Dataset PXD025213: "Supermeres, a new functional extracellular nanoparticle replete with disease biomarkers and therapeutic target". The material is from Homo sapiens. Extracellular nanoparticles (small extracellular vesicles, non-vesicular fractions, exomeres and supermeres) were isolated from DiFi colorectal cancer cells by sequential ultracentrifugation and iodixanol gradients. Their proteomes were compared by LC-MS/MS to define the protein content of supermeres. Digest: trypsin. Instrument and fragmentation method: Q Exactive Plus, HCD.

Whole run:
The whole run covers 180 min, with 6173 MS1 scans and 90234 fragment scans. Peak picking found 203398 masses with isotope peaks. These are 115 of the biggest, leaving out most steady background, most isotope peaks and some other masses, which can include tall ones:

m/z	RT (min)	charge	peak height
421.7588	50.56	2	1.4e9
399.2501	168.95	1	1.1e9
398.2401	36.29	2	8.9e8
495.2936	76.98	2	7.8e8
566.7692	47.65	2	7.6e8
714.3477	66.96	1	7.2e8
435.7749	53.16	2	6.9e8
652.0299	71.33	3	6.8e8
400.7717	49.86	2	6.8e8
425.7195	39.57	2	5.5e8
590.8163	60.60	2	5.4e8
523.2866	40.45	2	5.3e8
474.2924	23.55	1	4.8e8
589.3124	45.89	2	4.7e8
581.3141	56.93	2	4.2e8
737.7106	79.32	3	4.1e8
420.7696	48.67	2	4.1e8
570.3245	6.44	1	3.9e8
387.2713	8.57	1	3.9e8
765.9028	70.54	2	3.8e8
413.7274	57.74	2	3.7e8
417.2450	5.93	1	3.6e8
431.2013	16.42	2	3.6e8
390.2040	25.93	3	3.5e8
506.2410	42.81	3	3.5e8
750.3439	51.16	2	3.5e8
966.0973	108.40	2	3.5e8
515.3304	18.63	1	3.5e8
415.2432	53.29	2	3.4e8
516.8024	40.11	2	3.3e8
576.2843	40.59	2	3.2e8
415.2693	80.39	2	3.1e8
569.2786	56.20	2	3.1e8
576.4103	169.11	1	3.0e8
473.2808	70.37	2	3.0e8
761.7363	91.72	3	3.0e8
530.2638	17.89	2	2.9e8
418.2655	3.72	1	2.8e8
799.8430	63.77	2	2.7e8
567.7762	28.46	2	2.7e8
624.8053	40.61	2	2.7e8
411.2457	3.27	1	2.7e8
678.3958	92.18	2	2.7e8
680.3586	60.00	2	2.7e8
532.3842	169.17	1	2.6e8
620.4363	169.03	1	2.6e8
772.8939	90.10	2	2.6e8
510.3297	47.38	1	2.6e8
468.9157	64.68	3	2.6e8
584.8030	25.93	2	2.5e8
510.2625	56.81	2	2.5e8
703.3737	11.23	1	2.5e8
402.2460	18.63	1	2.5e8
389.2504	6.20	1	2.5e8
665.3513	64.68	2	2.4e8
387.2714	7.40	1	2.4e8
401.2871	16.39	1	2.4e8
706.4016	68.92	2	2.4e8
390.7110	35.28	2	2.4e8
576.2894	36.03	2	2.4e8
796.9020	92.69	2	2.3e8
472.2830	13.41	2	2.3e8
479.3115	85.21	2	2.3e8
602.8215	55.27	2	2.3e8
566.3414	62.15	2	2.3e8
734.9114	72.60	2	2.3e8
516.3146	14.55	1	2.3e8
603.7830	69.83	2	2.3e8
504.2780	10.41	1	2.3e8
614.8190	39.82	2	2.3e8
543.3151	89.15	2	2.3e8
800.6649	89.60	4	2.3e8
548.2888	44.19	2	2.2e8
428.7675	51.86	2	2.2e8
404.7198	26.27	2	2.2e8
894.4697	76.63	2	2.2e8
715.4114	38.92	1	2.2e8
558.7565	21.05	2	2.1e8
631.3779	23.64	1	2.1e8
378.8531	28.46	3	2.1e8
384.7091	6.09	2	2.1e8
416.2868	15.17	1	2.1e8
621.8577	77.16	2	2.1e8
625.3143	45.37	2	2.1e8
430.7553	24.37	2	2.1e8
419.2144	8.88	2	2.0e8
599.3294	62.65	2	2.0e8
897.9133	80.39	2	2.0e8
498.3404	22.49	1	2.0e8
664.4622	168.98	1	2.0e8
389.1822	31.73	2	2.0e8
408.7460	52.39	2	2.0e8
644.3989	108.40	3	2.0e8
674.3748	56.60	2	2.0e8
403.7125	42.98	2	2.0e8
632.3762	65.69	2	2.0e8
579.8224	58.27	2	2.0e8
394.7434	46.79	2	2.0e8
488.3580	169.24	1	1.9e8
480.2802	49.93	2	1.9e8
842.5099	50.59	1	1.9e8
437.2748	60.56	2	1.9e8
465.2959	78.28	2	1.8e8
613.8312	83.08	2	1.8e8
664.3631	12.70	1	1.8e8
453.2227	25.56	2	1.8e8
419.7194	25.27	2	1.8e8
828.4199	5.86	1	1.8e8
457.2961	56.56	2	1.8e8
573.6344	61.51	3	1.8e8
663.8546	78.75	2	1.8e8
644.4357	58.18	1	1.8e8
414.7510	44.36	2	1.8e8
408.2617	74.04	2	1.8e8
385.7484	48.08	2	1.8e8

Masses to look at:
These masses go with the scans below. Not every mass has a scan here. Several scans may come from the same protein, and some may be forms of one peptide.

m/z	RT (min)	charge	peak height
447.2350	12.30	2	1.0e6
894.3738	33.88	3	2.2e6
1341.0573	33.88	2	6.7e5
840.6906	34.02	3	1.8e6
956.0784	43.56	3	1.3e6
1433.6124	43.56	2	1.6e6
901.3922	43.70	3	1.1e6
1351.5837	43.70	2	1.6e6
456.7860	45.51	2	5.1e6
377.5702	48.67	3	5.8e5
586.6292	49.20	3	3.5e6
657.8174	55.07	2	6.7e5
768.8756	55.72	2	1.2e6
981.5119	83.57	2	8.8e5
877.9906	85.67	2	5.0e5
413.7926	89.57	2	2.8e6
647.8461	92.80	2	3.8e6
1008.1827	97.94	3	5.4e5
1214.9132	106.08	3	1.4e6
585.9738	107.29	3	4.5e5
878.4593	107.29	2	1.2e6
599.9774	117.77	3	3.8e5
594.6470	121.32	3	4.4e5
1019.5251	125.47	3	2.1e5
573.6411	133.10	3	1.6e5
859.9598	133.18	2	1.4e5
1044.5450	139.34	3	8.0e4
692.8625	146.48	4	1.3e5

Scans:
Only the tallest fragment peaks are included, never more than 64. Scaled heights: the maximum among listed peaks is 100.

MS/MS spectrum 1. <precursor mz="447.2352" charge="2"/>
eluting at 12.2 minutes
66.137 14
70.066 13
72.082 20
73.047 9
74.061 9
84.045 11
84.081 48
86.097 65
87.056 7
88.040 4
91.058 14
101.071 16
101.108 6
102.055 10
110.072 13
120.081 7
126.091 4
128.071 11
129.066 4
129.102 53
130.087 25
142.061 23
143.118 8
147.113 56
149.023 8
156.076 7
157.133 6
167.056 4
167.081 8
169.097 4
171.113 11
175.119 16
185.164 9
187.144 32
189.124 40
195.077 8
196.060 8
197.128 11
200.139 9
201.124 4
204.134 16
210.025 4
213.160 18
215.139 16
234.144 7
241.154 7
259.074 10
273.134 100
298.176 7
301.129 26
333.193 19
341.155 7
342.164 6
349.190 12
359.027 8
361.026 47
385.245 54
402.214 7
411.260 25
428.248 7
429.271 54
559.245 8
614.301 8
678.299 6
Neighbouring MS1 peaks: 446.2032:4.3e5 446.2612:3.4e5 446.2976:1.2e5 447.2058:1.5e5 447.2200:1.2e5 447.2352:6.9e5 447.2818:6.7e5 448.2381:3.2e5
Identified fragments: 147.113 y1 +K; 234.144 y2 +S; 129.102 y1-H2O; 130.087 y1-NH3; 101.108 a1; 72.082 imm. V; 84.045 imm. E-H2O; 84.081 imm. K-NH3; 102.055 imm. E
ID: KESESVSK
Confidence: strong, 85%

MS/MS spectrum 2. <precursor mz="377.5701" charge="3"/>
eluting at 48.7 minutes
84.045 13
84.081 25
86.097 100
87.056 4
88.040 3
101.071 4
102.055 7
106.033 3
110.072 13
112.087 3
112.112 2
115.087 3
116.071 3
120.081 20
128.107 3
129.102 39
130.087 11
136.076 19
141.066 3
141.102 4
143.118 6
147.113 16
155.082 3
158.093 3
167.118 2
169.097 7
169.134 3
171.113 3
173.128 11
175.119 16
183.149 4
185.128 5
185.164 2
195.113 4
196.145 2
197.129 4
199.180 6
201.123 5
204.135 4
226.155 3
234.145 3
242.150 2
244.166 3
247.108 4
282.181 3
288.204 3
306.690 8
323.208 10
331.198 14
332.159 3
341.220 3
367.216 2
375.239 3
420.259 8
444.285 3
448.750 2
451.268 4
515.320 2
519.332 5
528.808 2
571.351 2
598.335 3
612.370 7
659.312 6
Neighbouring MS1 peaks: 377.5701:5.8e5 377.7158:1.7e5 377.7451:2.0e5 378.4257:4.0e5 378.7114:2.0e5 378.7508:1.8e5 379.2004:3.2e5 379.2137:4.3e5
Identified fragments: 147.113 y1 +K; 234.145 y2 +S; 331.198 y3 +P; 444.285 y4 +L; 515.320 y5 +A; 612.370 y6 +P; 306.690 y6 2+; 226.155 b2 +KP; 323.208 b3 +P; 420.259 b4 +P; 519.332 b5 +V; 129.102 y1-H2O; 130.087 y1-NH3; 282.181 internal PAL; 84.081 imm. K-NH3; 86.097 imm. L/I
ID: KPPPVPALPSK
Confidence: very strong, 99%

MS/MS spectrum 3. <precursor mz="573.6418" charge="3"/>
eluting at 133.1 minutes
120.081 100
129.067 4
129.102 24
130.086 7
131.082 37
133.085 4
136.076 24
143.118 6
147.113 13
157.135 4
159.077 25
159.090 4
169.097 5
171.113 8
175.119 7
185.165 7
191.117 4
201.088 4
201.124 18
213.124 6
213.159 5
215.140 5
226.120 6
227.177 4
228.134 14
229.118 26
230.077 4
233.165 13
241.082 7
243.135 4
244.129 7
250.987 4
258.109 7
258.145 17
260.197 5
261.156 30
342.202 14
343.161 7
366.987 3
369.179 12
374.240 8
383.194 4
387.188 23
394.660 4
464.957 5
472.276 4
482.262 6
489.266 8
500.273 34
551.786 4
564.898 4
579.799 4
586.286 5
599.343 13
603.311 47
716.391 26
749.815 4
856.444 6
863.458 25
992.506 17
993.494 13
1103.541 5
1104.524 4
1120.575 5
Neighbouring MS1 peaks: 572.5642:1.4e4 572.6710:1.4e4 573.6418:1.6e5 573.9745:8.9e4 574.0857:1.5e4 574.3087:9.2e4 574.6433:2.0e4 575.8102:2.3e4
Identified fragments: 147.113 y1 +K; 261.156 y2 +N; 131.082 y2 2+; 374.240 y3 +L; 489.266 y4 +D; 603.311 y5 +N; 716.391 y6 +L; 863.458 y7 +F; 992.506 y8 +E; 1120.575 y9 +Q; 159.077 b2 +SA; 258.145 b3 +V; 387.188 b4 +E; 500.273 b5 +L; 599.343 b6 +V; 856.444 b8 +QE; 129.102 y1-H2O; 130.086 y1-NH3; 244.129 y2-NH3; 586.286 y5-NH3; 1103.541 y9-NH3; 551.786 y9-H2O 2+; 369.179 b4-H2O; 482.262 b5-H2O; 472.276 a5; 143.118 internal AV-CO; 171.113 internal AV; 185.165 internal LV-CO; 201.124 internal VE-CO; 213.159 internal LV; 215.140 internal EL-CO; 228.134 internal VQ; 229.118 internal VE; 230.077 internal ND; 243.135 internal EL; 258.109 internal QE; 342.202 internal VEL; 343.161 internal LND; 120.081 imm. F
ID: SAVELVQEFLNDLNK
Confidence: very strong, 99%

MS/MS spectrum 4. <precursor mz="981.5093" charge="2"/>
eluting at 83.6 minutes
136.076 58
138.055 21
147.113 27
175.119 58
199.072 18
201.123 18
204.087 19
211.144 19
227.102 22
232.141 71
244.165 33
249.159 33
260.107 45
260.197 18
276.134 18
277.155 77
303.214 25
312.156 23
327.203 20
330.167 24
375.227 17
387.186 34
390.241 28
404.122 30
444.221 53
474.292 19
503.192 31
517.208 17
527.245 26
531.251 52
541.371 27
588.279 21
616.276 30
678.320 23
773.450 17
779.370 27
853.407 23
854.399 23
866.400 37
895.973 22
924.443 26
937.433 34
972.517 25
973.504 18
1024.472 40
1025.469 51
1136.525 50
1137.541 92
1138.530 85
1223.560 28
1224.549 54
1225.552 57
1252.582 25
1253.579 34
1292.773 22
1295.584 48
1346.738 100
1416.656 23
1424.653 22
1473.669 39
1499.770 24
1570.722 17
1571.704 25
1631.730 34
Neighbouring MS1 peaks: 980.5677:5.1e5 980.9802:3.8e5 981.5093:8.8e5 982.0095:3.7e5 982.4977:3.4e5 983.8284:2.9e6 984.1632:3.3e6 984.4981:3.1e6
Identified fragments: 147.113 y1 +K; 260.197 y2 +I; 375.227 y3 +D; 474.292 y4 +V; 773.450 y7 +GNK; 924.443 y8 +C(triox); 1346.738 y12; 260.107 b2 +VC(cam); 503.192 b4 +EN; 616.276 b5 +I; 588.279 a5
ID: VC(cam)ENIPIVLC(triox)GNKVDIK
Confidence: strong, 90%

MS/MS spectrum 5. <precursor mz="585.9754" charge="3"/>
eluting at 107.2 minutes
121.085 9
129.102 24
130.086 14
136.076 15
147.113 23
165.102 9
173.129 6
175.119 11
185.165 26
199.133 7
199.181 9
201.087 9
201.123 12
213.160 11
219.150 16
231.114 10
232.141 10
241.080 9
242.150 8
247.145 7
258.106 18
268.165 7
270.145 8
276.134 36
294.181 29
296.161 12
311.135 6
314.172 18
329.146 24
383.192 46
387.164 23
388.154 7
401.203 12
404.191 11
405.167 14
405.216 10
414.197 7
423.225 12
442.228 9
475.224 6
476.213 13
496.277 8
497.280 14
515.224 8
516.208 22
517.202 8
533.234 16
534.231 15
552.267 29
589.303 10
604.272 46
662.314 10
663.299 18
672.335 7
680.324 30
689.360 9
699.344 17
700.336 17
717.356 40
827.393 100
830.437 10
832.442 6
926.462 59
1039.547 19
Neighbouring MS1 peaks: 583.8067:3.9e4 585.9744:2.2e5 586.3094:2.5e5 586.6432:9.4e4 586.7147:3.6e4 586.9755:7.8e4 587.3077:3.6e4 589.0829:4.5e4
Identified fragments: 147.113 y1 +K; 294.181 y2 +F; 423.225 y3 +E; 552.267 y4 +E; 680.324 y5 +Q; 827.393 y6 +F; 414.197 y6 2+; 926.462 y7 +V; 1039.547 y8 +I; 276.134 b2 +QF; 404.191 b3 +Q; 533.234 b4 +E; 604.272 b5 +A; 717.356 b6 +I; 830.437 b7 +I; 129.102 y1-H2O; 130.086 y1-NH3; 405.216 y3-H2O; 662.314 y5-H2O; 663.299 y5-NH3; 387.164 b3-NH3; 515.224 b4-H2O; 516.208 b4-NH3; 699.344 b6-H2O; 700.336 b6-NH3; 689.360 a6; 185.165 internal IV-CO; 201.087 internal EA; 213.160 internal IV; 219.150 internal VF-CO; 247.145 internal VF; 258.106 internal QE; 296.161 internal EAI-H2O; 311.135 internal QEA-H2O; 314.172 internal EAI; 329.146 internal QEA; 442.228 internal QEAI; 476.213 internal FQEA
ID: QFQEAIIVFQEEFK
Confidence: very strong, 99%

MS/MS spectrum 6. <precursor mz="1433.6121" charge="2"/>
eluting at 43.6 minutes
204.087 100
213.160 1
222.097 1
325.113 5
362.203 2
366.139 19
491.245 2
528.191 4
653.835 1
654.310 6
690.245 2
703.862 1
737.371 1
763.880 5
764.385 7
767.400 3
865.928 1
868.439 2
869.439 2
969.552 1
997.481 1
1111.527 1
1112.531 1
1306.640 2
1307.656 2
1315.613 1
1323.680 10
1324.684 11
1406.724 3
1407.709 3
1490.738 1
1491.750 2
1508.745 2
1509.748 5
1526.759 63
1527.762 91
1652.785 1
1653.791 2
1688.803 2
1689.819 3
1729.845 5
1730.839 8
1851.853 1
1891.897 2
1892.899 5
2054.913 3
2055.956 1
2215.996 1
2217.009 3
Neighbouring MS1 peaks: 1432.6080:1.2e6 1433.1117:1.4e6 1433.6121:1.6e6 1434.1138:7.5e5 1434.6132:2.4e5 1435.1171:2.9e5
Identified fragments: 362.203 y3 +NTK; 491.245 y4 +E; 654.310 y5 +Y; 767.400 y6 +L; 868.439 y7 +T; 997.481 y8 +E; 1111.527 y9 +N; 213.160 b2 +IV; 204.087 HexNAc oxonium; 366.139 HexHexNAc oxonium; 528.191 Hex2HexNAc oxonium; 763.880 Y1 2+; 1323.680 Y0; 1526.759 Y1; 1729.845 Y2; 1891.897 Y3; 2215.996 Y5; 764.385 Y1 2+ iso1; 869.439 y7 iso1; 1112.531 y9 iso1; 1324.684 Y0 iso1; 1527.762 Y1 iso1; 1730.839 Y2 iso1; 1892.899 Y3 iso1; 2217.009 Y5 iso1
ID: IVN(HexNAc2Hex7)ETLYENTK with an M+2 precursor
Confidence: strong, 90%

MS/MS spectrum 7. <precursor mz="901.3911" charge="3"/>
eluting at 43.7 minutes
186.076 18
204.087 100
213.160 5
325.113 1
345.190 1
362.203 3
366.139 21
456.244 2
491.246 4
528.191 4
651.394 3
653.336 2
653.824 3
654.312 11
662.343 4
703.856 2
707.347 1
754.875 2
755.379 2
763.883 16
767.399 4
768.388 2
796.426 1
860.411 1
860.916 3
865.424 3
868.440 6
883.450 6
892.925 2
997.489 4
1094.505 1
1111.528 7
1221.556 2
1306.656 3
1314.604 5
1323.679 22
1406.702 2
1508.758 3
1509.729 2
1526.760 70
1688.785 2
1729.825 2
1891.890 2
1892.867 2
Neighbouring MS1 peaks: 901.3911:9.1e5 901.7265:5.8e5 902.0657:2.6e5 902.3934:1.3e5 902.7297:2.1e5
Identified fragments: 362.203 y3 +NTK; 491.246 y4 +E; 654.312 y5 +Y; 767.399 y6 +L; 868.440 y7 +T; 997.489 y8 +E; 1111.528 y9 +N; 213.160 b2 +IV; 456.244 b4 +NE; 1094.505 y9-NH3; 186.076 HexNAc-H2O oxonium; 204.087 HexNAc oxonium; 366.139 HexHexNAc oxonium; 528.191 Hex2HexNAc oxonium; 662.343 Y0 2+; 763.883 Y1 2+; 865.424 Y2 2+; 1323.679 Y0; 1526.760 Y1; 1729.825 Y2; 1891.890 Y3
ID: IVN(HexNAc2Hex6)ETLYENTK
Confidence: strong, 90%

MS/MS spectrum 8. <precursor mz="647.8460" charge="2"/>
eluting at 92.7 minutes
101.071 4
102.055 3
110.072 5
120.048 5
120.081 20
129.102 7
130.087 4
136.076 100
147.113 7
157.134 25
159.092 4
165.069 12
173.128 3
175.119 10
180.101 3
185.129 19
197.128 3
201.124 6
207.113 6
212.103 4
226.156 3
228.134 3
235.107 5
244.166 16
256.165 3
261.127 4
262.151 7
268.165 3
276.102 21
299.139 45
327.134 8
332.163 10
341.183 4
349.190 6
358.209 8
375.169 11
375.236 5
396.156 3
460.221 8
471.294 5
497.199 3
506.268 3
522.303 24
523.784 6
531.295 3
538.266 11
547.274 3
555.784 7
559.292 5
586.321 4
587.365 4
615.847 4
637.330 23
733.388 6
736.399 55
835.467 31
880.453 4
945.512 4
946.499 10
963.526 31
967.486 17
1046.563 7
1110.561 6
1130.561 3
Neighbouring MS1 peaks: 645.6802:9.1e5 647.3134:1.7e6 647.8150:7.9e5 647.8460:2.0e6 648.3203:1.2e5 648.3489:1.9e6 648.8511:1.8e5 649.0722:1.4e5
Identified fragments: 175.119 y1 +R; 262.151 y2 +S; 375.236 y3 +L; 522.303 y4 +F; 637.330 y5 +D; 736.399 y6 +V; 835.467 y7 +V; 963.526 y8 +Q; 1110.561 y9 +M(ox); 555.784 y9 2+; 185.129 b2 +AL; 332.163 b3 +M(ox); 460.221 b4 +Q; 559.292 b5 +V; 358.209 y3-NH3; 945.512 y8-H2O; 946.499 y8-NH3; 1046.563 y9-CH4SO; 523.784 y9-CH4SO 2+; 547.274 y9-NH3 2+; 268.165 b3-CH4SO; 157.134 a2; 531.295 a5; 615.847 precursor-CH4SO 2+; 173.128 internal LS-CO; 201.124 internal LS; 228.134 internal QV; 261.127 internal LM(ox); 276.102 internal M(ox)Q; 375.169 internal M(ox)QV; 101.071 imm. Q; 120.081 imm. F
ID: ALM(ox)QVVDFLSR
Confidence: very strong, 99%
Another precursor seems to contribute: YYSFFDLNPK, charge 2, m/z 647.32; its peaks: 147.113 y1; 244.166 y2; 327.134 b2; 471.294 y4; 586.321 y5; 733.388 y6; 880.453 y7; 967.486 y8

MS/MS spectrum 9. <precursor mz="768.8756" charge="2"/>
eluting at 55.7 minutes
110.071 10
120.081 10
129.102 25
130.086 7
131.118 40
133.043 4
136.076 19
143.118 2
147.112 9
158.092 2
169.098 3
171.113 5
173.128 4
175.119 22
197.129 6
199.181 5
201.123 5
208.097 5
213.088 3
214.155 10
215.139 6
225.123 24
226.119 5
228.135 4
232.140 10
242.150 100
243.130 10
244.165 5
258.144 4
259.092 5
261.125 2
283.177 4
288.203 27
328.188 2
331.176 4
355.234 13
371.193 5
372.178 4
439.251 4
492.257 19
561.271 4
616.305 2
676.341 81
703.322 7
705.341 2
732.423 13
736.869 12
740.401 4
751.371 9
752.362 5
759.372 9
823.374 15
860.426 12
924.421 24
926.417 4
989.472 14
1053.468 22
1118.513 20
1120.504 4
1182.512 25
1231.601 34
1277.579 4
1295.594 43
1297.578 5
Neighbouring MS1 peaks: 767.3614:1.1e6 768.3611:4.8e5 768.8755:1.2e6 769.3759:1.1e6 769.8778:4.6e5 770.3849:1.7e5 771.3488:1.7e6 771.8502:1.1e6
Identified fragments: 175.119 y1 +R; 232.140 y2 +G; 492.257 y4 +PY; 676.341 y6 +PS; 823.374 y7 +M(ox); 924.421 y8 +T; 1053.468 y9 +E; 1182.512 y10 +E; 1295.594 y11 +L; 242.150 b2 +LQ; 355.234 b3 +L; 158.092 y1-NH3; 860.426 y8-CH4SO; 989.472 y9-CH4SO; 1118.513 y10-CH4SO; 1231.601 y11-CH4SO; 1277.579 y11-H2O; 703.322 y12-H2O 2+; 225.123 b2-NH3; 214.155 a2; 736.869 precursor-CH4SO 2+; 259.092 internal EE; 261.125 internal PY; 371.193 internal QLE; 372.178 internal LEE; 136.076 imm. Y
ID: LQLEETM(ox)PSPYGR
Confidence: very strong, 99%

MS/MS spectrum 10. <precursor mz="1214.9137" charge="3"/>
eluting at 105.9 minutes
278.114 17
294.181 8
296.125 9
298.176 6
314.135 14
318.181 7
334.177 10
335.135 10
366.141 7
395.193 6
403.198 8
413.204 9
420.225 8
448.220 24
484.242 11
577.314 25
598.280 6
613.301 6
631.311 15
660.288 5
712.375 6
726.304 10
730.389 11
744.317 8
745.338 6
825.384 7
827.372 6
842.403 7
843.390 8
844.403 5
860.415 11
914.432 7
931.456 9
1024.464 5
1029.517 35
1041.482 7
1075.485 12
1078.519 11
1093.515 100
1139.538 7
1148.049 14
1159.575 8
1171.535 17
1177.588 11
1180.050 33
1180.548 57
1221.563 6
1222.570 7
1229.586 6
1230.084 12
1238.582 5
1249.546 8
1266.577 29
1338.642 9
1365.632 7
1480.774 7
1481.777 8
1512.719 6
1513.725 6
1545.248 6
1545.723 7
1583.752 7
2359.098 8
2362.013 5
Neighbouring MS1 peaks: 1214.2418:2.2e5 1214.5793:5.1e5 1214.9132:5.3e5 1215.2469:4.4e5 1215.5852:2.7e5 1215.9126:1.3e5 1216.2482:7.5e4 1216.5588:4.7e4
Identified fragments: no ion series assigned
ID: unassigned

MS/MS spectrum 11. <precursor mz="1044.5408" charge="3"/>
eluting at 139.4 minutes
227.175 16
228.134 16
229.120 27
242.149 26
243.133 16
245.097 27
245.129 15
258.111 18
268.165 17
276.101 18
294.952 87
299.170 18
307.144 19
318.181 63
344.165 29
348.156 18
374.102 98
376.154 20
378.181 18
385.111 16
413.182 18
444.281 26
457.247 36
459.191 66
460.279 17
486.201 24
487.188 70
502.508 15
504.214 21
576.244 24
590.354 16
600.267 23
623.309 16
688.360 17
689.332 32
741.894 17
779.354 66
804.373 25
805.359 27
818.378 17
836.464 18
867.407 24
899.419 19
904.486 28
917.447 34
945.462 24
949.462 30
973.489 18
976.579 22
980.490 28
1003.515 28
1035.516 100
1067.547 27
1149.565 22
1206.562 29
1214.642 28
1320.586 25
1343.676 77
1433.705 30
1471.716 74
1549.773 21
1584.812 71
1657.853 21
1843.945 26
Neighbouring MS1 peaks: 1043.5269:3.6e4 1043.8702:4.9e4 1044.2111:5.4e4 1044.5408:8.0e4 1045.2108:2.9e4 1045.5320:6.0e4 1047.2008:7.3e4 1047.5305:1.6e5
Identified fragments: 307.144 y2 +C(cam)K; 378.181 y3 +A; 779.354 y7; 949.462 y9 +GI; 1206.562 y12 +GAE; 1320.586 y13 +N; 1433.705 y14 +I; 945.462 y18 2+; 229.120 b2 +VE; 917.447 b7; 899.419 b7-H2O
ID: VEPEWYIPIIPM(ox)VLINGAEGIGTGWAC(cam)K with an M+2 precursor
Confidence: strong, 90%

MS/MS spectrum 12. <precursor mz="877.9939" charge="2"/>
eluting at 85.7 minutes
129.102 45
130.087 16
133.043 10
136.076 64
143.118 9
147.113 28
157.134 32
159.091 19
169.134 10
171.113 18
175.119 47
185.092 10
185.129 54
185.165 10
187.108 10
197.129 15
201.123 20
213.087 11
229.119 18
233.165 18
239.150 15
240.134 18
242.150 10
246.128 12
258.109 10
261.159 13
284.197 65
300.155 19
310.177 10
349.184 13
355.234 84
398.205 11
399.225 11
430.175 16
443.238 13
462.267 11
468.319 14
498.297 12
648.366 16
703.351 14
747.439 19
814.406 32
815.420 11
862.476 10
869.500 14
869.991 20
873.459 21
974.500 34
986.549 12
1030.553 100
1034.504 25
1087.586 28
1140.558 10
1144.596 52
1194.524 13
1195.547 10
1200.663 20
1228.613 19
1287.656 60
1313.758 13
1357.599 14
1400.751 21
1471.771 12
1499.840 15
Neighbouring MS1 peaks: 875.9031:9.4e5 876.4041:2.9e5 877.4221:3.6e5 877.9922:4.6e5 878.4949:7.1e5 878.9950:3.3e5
Identified fragments: 175.119 y1 +R; 349.184 y3 +SS; 462.267 y4 +I; 648.366 y6 +SV; 747.439 y7 +V; 1030.553 y10 +PAD; 1144.596 y11 +N; 1287.656 y12 +E(me); 1400.751 y13 +I; 1471.771 y14 +A; 185.129 b2 +AI; 284.197 b3 +V; 355.234 b4 +A; 468.319 b5 +I; 157.134 a2; 143.118 internal VA-CO; 171.113 internal VA; 187.108 internal VS; 201.123 internal IS; 258.109 internal E(me)N
ID: AIVAIE(me)NPADVSVISSR
Confidence: strong, 90%

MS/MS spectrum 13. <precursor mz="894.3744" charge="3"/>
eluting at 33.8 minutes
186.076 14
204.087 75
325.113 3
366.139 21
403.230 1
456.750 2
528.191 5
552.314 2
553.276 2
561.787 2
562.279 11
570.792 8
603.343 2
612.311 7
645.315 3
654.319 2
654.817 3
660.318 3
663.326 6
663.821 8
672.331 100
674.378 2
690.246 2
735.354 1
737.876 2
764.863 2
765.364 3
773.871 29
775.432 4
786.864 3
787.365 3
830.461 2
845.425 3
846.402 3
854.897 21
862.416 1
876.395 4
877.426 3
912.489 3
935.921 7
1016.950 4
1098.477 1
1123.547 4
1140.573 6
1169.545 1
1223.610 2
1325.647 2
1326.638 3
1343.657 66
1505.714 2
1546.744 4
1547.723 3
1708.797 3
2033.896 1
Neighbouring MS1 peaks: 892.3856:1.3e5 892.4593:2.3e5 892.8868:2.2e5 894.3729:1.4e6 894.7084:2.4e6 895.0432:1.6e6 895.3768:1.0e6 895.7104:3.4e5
Identified fragments: 403.230 y3 +LDR; 603.343 y5 +SI; 674.378 y6 +A; 775.432 y7 +T; 912.489 y8 +H; 456.750 y8 2+; 186.076 HexNAc-H2O oxonium; 204.087 HexNAc oxonium; 366.139 HexHexNAc oxonium; 528.191 Hex2HexNAc oxonium; 570.792 Y0 2+; 672.331 Y1 2+; 773.871 Y2 2+; 854.897 Y3 2+; 935.921 Y4 2+; 1016.950 Y5 2+; 1140.573 Y0; 1343.657 Y1; 1546.744 Y2; 1708.797 Y3
ID: NN(HexNAc2Hex7)HTASILDR
Confidence: strong, 90%

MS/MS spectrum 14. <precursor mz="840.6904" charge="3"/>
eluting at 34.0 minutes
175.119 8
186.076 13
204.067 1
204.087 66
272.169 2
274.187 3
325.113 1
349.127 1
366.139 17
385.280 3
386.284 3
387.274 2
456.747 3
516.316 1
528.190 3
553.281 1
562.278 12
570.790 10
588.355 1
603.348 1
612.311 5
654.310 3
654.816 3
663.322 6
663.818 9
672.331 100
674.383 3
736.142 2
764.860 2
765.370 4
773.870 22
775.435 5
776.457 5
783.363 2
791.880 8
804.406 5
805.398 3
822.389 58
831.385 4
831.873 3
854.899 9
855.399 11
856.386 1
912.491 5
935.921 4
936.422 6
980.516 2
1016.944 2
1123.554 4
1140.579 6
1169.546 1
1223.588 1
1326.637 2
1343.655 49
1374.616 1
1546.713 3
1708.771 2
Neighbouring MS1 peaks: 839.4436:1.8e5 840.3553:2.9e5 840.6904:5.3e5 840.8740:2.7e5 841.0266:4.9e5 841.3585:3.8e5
Identified fragments: 175.119 y1 +R; 516.316 y4 +ILD; 603.348 y5 +S; 674.383 y6 +A; 775.435 y7 +T; 912.491 y8 +H; 456.747 y8 2+; 349.127 b3-NH3; 186.076 HexNAc-H2O oxonium; 204.087 HexNAc oxonium; 366.139 HexHexNAc oxonium; 528.190 Hex2HexNAc oxonium; 570.790 Y0 2+; 672.331 Y1 2+; 773.870 Y2 2+; 854.899 Y3 2+; 935.921 Y4 2+; 1016.944 Y5 2+; 1140.579 Y0; 1343.655 Y1; 1546.713 Y2; 1708.771 Y3; 855.399 Y3 2+ iso1; 936.422 Y4 2+ iso1
ID: NN(HexNAc2Hex6)HTASILDR with an M+1 precursor
Confidence: strong, 90%

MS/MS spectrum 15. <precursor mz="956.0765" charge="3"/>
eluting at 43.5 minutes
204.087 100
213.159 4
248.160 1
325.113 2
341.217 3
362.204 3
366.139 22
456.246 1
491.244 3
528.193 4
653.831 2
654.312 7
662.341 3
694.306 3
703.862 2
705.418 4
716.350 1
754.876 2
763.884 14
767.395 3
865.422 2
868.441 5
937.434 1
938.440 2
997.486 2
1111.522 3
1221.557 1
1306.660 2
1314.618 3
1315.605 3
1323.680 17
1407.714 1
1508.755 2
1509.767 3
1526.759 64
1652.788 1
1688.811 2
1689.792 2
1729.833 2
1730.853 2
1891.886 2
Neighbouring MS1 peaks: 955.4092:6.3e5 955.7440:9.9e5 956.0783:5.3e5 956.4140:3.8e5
Identified fragments: 248.160 y2 +TK; 362.204 y3 +N; 491.244 y4 +E; 654.312 y5 +Y; 767.395 y6 +L; 868.441 y7 +T; 997.486 y8 +E; 1111.522 y9 +N; 213.159 b2 +IV; 456.246 b4 +NE; 204.087 HexNAc oxonium; 366.139 HexHexNAc oxonium; 528.193 Hex2HexNAc oxonium; 662.341 Y0 2+; 763.884 Y1 2+; 865.422 Y2 2+; 1323.680 Y0; 1526.759 Y1; 1729.833 Y2; 1891.886 Y3
ID: IVN(HexNAc2Hex7)ETLYENTK with an M+2 precursor
Confidence: strong, 90%

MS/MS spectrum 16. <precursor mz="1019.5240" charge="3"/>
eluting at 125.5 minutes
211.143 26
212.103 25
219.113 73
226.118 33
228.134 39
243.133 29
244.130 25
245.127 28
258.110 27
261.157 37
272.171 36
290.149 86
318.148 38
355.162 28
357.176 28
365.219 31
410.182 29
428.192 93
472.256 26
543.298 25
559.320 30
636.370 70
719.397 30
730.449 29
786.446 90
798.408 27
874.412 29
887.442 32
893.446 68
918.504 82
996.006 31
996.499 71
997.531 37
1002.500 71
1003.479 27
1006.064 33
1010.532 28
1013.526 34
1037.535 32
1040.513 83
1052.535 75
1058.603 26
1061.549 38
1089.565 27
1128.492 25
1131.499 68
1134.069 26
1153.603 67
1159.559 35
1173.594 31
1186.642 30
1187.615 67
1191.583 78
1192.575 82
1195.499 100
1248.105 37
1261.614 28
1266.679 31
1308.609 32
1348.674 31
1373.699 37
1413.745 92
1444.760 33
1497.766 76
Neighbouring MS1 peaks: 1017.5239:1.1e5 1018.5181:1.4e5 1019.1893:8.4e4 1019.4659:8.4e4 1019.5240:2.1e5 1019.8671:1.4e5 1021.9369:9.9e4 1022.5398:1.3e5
Identified fragments: 996.006 y18 2+; 1052.535 y19 2+ +I; 1134.069 y20 2+ +Y; 1191.583 y21 2+ +D; 1248.105 y22 2+ +L; 219.113 b2 +AF; 290.149 b3 +A; 543.298 b6-H2O
ID: AFAASLLDYIGSQAQYLHTFM(ox)AITHAAK with an M+1 precursor
Confidence: strong, 90%

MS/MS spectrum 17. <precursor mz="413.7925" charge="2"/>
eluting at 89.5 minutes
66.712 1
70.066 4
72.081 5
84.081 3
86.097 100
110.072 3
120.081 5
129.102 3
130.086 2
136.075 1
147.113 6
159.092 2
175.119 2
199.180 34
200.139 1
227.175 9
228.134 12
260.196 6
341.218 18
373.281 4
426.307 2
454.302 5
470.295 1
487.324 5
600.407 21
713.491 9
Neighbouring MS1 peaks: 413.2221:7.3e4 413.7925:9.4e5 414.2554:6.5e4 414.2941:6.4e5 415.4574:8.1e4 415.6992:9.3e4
Identified fragments: 147.113 y1 +K; 260.196 y2 +L; 373.281 y3 +L; 487.324 y4 +N; 600.407 y5 +I; 713.491 y6 +L; 227.175 b2 +LL; 454.302 b4 +IN; 129.102 y1-H2O; 130.086 y1-NH3; 470.295 y4-NH3; 199.180 a2; 426.307 a4; 200.139 internal IN-CO; 228.134 internal IN; 341.218 internal LIN; 84.081 imm. K-NH3; 86.097 imm. L/I
ID: LLINLLK
Confidence: very strong, 98%

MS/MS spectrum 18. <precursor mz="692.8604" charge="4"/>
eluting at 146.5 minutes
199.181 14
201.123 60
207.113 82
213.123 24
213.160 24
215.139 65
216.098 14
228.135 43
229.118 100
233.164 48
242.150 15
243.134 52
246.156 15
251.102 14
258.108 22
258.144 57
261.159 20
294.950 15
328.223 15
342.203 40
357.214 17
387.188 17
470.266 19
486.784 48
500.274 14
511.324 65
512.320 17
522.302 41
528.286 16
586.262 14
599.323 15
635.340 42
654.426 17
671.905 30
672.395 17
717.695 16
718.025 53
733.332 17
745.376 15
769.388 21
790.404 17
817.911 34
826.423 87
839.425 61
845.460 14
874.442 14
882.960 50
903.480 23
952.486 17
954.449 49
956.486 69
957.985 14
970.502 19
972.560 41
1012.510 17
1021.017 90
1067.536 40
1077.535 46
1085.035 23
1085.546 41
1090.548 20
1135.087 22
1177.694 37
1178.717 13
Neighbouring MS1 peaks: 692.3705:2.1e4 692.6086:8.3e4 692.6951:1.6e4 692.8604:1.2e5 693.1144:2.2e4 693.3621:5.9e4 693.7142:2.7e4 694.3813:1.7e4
Identified fragments: 635.340 y6; 839.425 y8 +GF; 954.449 y9 +D; 1067.536 y10 +L; 769.388 y14 2+; 826.423 y15 2+ +N; 882.960 y16 2+ +L; 956.486 y17 2+ +F; 1021.017 y18 2+ +E; 1085.035 y19 2+ +Q; 258.144 b3 +SAV; 387.188 b4 +E; 500.274 b5 +L; 874.442 b24 3+; 817.911 y15-NH3 2+; 1012.510 y18-NH3 2+; 342.203 internal VEL; 357.214 internal KLD; 1085.546 y19 2+ iso1
ID: SAVELVQEFLNDLNKLDGFGDSTKK with an M+1 precursor
Confidence: moderate, 80%
Alternative assignments: SAVELVQ(deam)EFLNDLNKLDGFGDSTKK [very weak, 15%]
The 1 Da shift has two readings: isotope or deamidation.

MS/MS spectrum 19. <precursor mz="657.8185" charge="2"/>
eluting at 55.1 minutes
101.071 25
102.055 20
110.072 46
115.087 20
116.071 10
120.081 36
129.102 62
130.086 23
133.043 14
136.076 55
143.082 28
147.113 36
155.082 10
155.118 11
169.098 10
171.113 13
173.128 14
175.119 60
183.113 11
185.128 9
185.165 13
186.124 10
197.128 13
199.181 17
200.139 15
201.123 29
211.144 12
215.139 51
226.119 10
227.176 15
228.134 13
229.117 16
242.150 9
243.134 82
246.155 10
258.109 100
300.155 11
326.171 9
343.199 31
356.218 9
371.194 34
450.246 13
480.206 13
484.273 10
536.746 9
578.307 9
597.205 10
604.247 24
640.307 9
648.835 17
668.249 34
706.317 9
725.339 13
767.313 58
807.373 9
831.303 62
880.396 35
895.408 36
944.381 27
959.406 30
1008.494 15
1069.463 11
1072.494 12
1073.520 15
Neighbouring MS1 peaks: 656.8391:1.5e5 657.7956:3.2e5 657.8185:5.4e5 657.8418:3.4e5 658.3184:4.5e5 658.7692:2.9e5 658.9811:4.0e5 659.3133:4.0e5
Identified fragments: 175.119 y1 +R; 246.155 y2 +A; 450.246 y4 +GF; 578.307 y5 +Q; 725.339 y6 +M(ox); 959.406 y8 +SM(ox); 480.206 y8 2+; 1072.494 y9 +I; 536.746 y9 2+; 243.134 b2 +LE; 356.218 b3 +I; 1069.463 b9; 895.408 y8-CH4SO; 1008.494 y9-CH4SO; 215.139 a2; 101.071 imm. Q; 102.055 imm. E; 120.081 imm. F
ID: LEISM(ox)M(ox)QGFAR
Confidence: very strong, 99%

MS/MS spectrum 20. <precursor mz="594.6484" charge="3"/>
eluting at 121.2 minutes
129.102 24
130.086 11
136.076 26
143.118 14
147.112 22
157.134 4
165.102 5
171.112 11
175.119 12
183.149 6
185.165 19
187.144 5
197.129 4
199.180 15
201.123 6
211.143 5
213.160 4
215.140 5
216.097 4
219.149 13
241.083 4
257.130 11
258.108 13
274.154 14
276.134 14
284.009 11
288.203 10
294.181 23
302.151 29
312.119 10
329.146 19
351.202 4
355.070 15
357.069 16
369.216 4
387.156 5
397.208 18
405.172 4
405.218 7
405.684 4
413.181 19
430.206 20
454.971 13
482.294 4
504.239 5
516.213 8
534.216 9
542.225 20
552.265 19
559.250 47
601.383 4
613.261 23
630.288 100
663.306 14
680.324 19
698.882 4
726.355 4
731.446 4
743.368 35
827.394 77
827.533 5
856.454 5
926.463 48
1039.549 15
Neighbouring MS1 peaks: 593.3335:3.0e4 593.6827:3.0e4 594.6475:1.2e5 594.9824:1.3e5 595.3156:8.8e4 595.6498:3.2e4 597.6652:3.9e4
Compared with scan 5, this peptide measures about 26.02 Da heavier. Shared peaks include that scan's y1, y2, y4, y5, y6, y7 and y8. Shifted by that mass: that scan's b2 to 302.151, b3 to 430.206, b4 to 559.250, b5 to 630.288, b6 to 743.368.
Identified fragments: 147.112 y1 +K; 294.181 y2 +F; 552.265 y4 +EE; 680.324 y5 +Q; 827.394 y6 +F; 926.463 y7 +V; 1039.549 y8 +I; 302.151 b2 +(+26)-QF; 430.206 b3 +Q; 559.250 b4 +E; 630.288 b5 +A; 743.368 b6 +I; 856.454 b7 +I; 129.102 y1-H2O; 130.086 y1-NH3; 405.218 y3-H2O; 663.306 y5-NH3; 405.684 y6-NH3 2+; 413.181 b3-NH3; 542.225 b4-NH3; 613.261 b5-NH3; 274.154 a2; 185.165 internal IV-CO; 213.160 internal IV; 258.108 internal QE; 276.134 internal FQ; 329.146 internal QEA; 534.216 internal FQEE
ID: (+26)-QFQEAIIVFQEEFK
Confidence: strong, 90%

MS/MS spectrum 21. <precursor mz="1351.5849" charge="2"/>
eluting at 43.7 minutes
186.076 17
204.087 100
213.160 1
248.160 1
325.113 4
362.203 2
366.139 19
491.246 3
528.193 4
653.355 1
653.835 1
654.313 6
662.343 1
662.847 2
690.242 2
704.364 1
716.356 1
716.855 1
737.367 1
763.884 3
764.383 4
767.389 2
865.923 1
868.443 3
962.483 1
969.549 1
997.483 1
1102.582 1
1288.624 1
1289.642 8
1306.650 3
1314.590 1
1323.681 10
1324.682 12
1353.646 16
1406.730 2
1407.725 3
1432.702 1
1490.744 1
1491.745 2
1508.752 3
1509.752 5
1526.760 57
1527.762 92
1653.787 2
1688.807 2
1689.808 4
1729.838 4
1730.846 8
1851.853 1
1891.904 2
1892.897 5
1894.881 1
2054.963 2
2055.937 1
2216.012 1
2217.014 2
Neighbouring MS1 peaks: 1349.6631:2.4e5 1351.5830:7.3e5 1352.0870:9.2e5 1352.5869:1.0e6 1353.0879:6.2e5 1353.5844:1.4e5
Identified fragments: 248.160 y2 +TK; 362.203 y3 +N; 491.246 y4 +E; 654.313 y5 +Y; 767.389 y6 +L; 868.443 y7 +T; 997.483 y8 +E; 213.160 b2 +IV; 962.483 b8; 653.355 b6-NH3; 186.076 HexNAc-H2O oxonium; 204.087 HexNAc oxonium; 366.139 HexHexNAc oxonium; 528.193 Hex2HexNAc oxonium; 662.343 Y0 2+; 763.884 Y1 2+; 1323.681 Y0; 1526.760 Y1; 1729.838 Y2; 1891.904 Y3; 2216.012 Y5; 662.847 Y0 2+ iso1; 764.383 Y1 2+ iso1; 1324.682 Y0 iso1; 1527.762 Y1 iso1; 2217.014 Y5 iso1
ID: IVN(HexNAc2Hex6)ETLYENTK
Confidence: strong, 90%

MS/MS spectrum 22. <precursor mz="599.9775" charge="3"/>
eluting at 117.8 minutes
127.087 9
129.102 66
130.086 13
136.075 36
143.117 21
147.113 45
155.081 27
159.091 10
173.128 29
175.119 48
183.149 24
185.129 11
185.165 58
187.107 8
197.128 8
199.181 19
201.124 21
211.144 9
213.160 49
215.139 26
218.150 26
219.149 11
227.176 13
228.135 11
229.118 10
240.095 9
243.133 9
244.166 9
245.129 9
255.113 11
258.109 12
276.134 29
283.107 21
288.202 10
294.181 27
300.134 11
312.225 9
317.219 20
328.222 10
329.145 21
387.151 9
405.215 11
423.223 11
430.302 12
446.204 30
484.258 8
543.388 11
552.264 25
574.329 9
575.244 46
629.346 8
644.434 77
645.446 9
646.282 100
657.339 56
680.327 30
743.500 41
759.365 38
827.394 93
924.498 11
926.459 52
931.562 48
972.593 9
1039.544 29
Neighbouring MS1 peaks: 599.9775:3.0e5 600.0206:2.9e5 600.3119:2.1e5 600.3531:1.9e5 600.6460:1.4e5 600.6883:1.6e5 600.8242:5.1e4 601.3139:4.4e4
Against scan 5, this peptide measures about 42.01 Da heavier. Recurring here: scan 5's y1, y2, y3, y4, y5, y6, y7 and y8. Shifted by that mass: that scan's b3 to 446.204, b4 to 575.244, b5 to 646.282, b6 to 759.365.
Identified fragments: 147.113 y1 +K; 294.181 y2 +F; 423.223 y3 +E; 552.264 y4 +E; 680.327 y5 +Q; 827.394 y6 +F; 926.459 y7 +V; 1039.544 y8 +I; 446.204 b3 +(ac)-QFQ; 575.244 b4 +E; 646.282 b5 +A; 759.365 b6 +I; 129.102 y1-H2O; 130.086 y1-NH3; 405.215 y3-H2O; 300.134 b2-H2O; 329.145 internal QEA; 387.151 internal QEE
ID: (ac)-QFQEAIIVFQEEFK
Confidence: strong, 90%

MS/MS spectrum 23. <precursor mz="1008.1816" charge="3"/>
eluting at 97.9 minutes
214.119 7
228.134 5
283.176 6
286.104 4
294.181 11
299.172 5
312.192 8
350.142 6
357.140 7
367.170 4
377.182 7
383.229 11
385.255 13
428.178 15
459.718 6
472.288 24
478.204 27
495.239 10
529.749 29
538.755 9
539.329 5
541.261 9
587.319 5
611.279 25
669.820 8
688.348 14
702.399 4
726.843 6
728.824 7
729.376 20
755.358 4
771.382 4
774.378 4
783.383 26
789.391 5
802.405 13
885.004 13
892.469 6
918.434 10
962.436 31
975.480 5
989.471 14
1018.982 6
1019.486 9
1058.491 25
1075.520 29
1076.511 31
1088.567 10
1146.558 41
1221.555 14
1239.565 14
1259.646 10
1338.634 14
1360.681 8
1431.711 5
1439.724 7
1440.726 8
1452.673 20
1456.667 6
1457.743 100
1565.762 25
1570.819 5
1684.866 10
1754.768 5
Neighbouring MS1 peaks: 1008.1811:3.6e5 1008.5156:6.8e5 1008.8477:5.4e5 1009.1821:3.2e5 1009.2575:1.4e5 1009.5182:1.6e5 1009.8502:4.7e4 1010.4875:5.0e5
Identified fragments: 385.255 y3 +PLR; 472.288 y4 +S; 587.319 y5 +D; 802.405 y7 +NT; 962.436 y8 +C(cam); 1075.520 y9 +L; 1146.558 y10 +A; 1259.646 y11 +I; 1360.681 y12 +T; 1457.743 y13 +P; 729.376 y13 2+; 1570.819 y14 +L; 1684.866 y15 +N; 892.469 y16 2+ +V; 350.142 b3 +(+26)-ADH; 478.204 b4 +Q; 688.348 b6 +PL; 789.391 b7 +T; 918.434 b8 +E; 459.718 b8 2+; 989.471 b9 +A; 495.239 b9 2+; 1076.511 b10 +S; 538.755 b10 2+; 1239.565 b11 +Y; 1338.634 b12 +V; 669.820 b12 2+; 1452.673 b13 +N; 726.843 b13 2+; 1565.762 b14 +L; 783.383 b14 2+; 228.134 y4-NH3 2+; 1439.724 y13-H2O; 1440.726 y13-NH3; 771.382 b7-H2O; 1058.491 b10-H2O; 529.749 b10-H2O 2+; 1221.555 b11-H2O; 611.279 b11-H2O 2+; 774.378 b14-H2O 2+; 214.119 internal VN; 294.181 internal PLT-H2O; 312.192 internal PLT; 377.182 internal YVN; 383.229 internal PTIA
ID: (+26)-ADHQPLTEASYVNLPTIALC(cam)NTDSPLR
Confidence: moderate, 70%

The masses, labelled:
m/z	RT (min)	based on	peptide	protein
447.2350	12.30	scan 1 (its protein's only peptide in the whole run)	KESESVSK	ECD (rests on one peptide)
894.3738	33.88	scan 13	NN(HexNAc2Hex7)HTASILDR	CD63
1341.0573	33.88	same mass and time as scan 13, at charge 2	NN(HexNAc2Hex7)HTASILDR	CD63
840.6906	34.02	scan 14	NN(HexNAc2Hex6)HTASILDR with an M+1 precursor	CD63
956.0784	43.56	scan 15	IVN(HexNAc2Hex7)ETLYENTK with an M+2 precursor	TSPAN8
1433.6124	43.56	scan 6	IVN(HexNAc2Hex7)ETLYENTK with an M+2 precursor	TSPAN8
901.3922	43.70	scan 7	IVN(HexNAc2Hex6)ETLYENTK	TSPAN8
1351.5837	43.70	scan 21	IVN(HexNAc2Hex6)ETLYENTK	TSPAN8
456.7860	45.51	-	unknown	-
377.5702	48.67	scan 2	KPPPVPALPSK	TRIM25
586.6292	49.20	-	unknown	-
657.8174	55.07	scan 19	LEISM(ox)M(ox)QGFAR	PSME4
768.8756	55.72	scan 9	LQLEETM(ox)PSPYGR	TOP2B
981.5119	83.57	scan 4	VC(cam)ENIPIVLC(triox)GNKVDIK	RAN
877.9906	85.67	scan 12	AIVAIE(me)NPADVSVISSR	RPSA (or a close relative)
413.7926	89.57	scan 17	LLINLLK	PSME4 (or a close relative)
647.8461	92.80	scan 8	ALM(ox)QVVDFLSR	NIF3L1
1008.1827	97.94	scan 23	(+26)-ADHQPLTEASYVNLPTIALC(cam)NTDSPLR (uncertain)	RPSA (or a close relative), if the peptide is right
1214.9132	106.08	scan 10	unknown	-
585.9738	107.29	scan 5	QFQEAIIVFQEEFK	TSPAN8
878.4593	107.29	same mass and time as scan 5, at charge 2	QFQEAIIVFQEEFK	TSPAN8
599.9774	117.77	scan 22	(ac)-QFQEAIIVFQEEFK	TSPAN8
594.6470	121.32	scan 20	(+26)-QFQEAIIVFQEEFK	TSPAN8
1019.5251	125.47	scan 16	AFAASLLDYIGSQAQYLHTFM(ox)AITHAAK with an M+1 precursor	DNAJC13
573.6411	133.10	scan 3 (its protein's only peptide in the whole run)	SAVELVQEFLNDLNK	ZWILCH (rests on one peptide)
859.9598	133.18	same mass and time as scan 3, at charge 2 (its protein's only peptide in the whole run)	SAVELVQEFLNDLNK	ZWILCH (rests on one peptide)
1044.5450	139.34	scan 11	VEPEWYIPIIPM(ox)VLINGAEGIGTGWAC(cam)K with an M+2 precursor	TOP2B
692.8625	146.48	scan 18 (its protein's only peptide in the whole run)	SAVELVQEFLNDLNKLDGFGDSTKK with an M+1 precursor (uncertain)	ZWILCH (rests on one peptide)

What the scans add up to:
- Scans 3 and 18: 2 peptides of Protein zwilch homolog (ZWILCH, Q9H900). These scans cover residues 294-318 of its 591 residues.
- Scans 5, 6, 7, 15, 20, 21 and 22: 2 peptides of Tetraspanin-8 (TSPAN8, P19075). These scans cover residues 116-126 and 137-150 of its 237 residues.
- Scans 9 and 11: 2 peptides of DNA topoisomerase 2-beta (TOP2B, Q02880). These scans cover residues 857-884 and 1228-1240 of its 1626 residues.
- Scans 17 and 19: 2 peptides of Proteasome activator complex subunit 4 (PSME4, Q14997). These scans cover residues 111-128 of its 1843 residues. 1 of the peptides could also come from a close relative.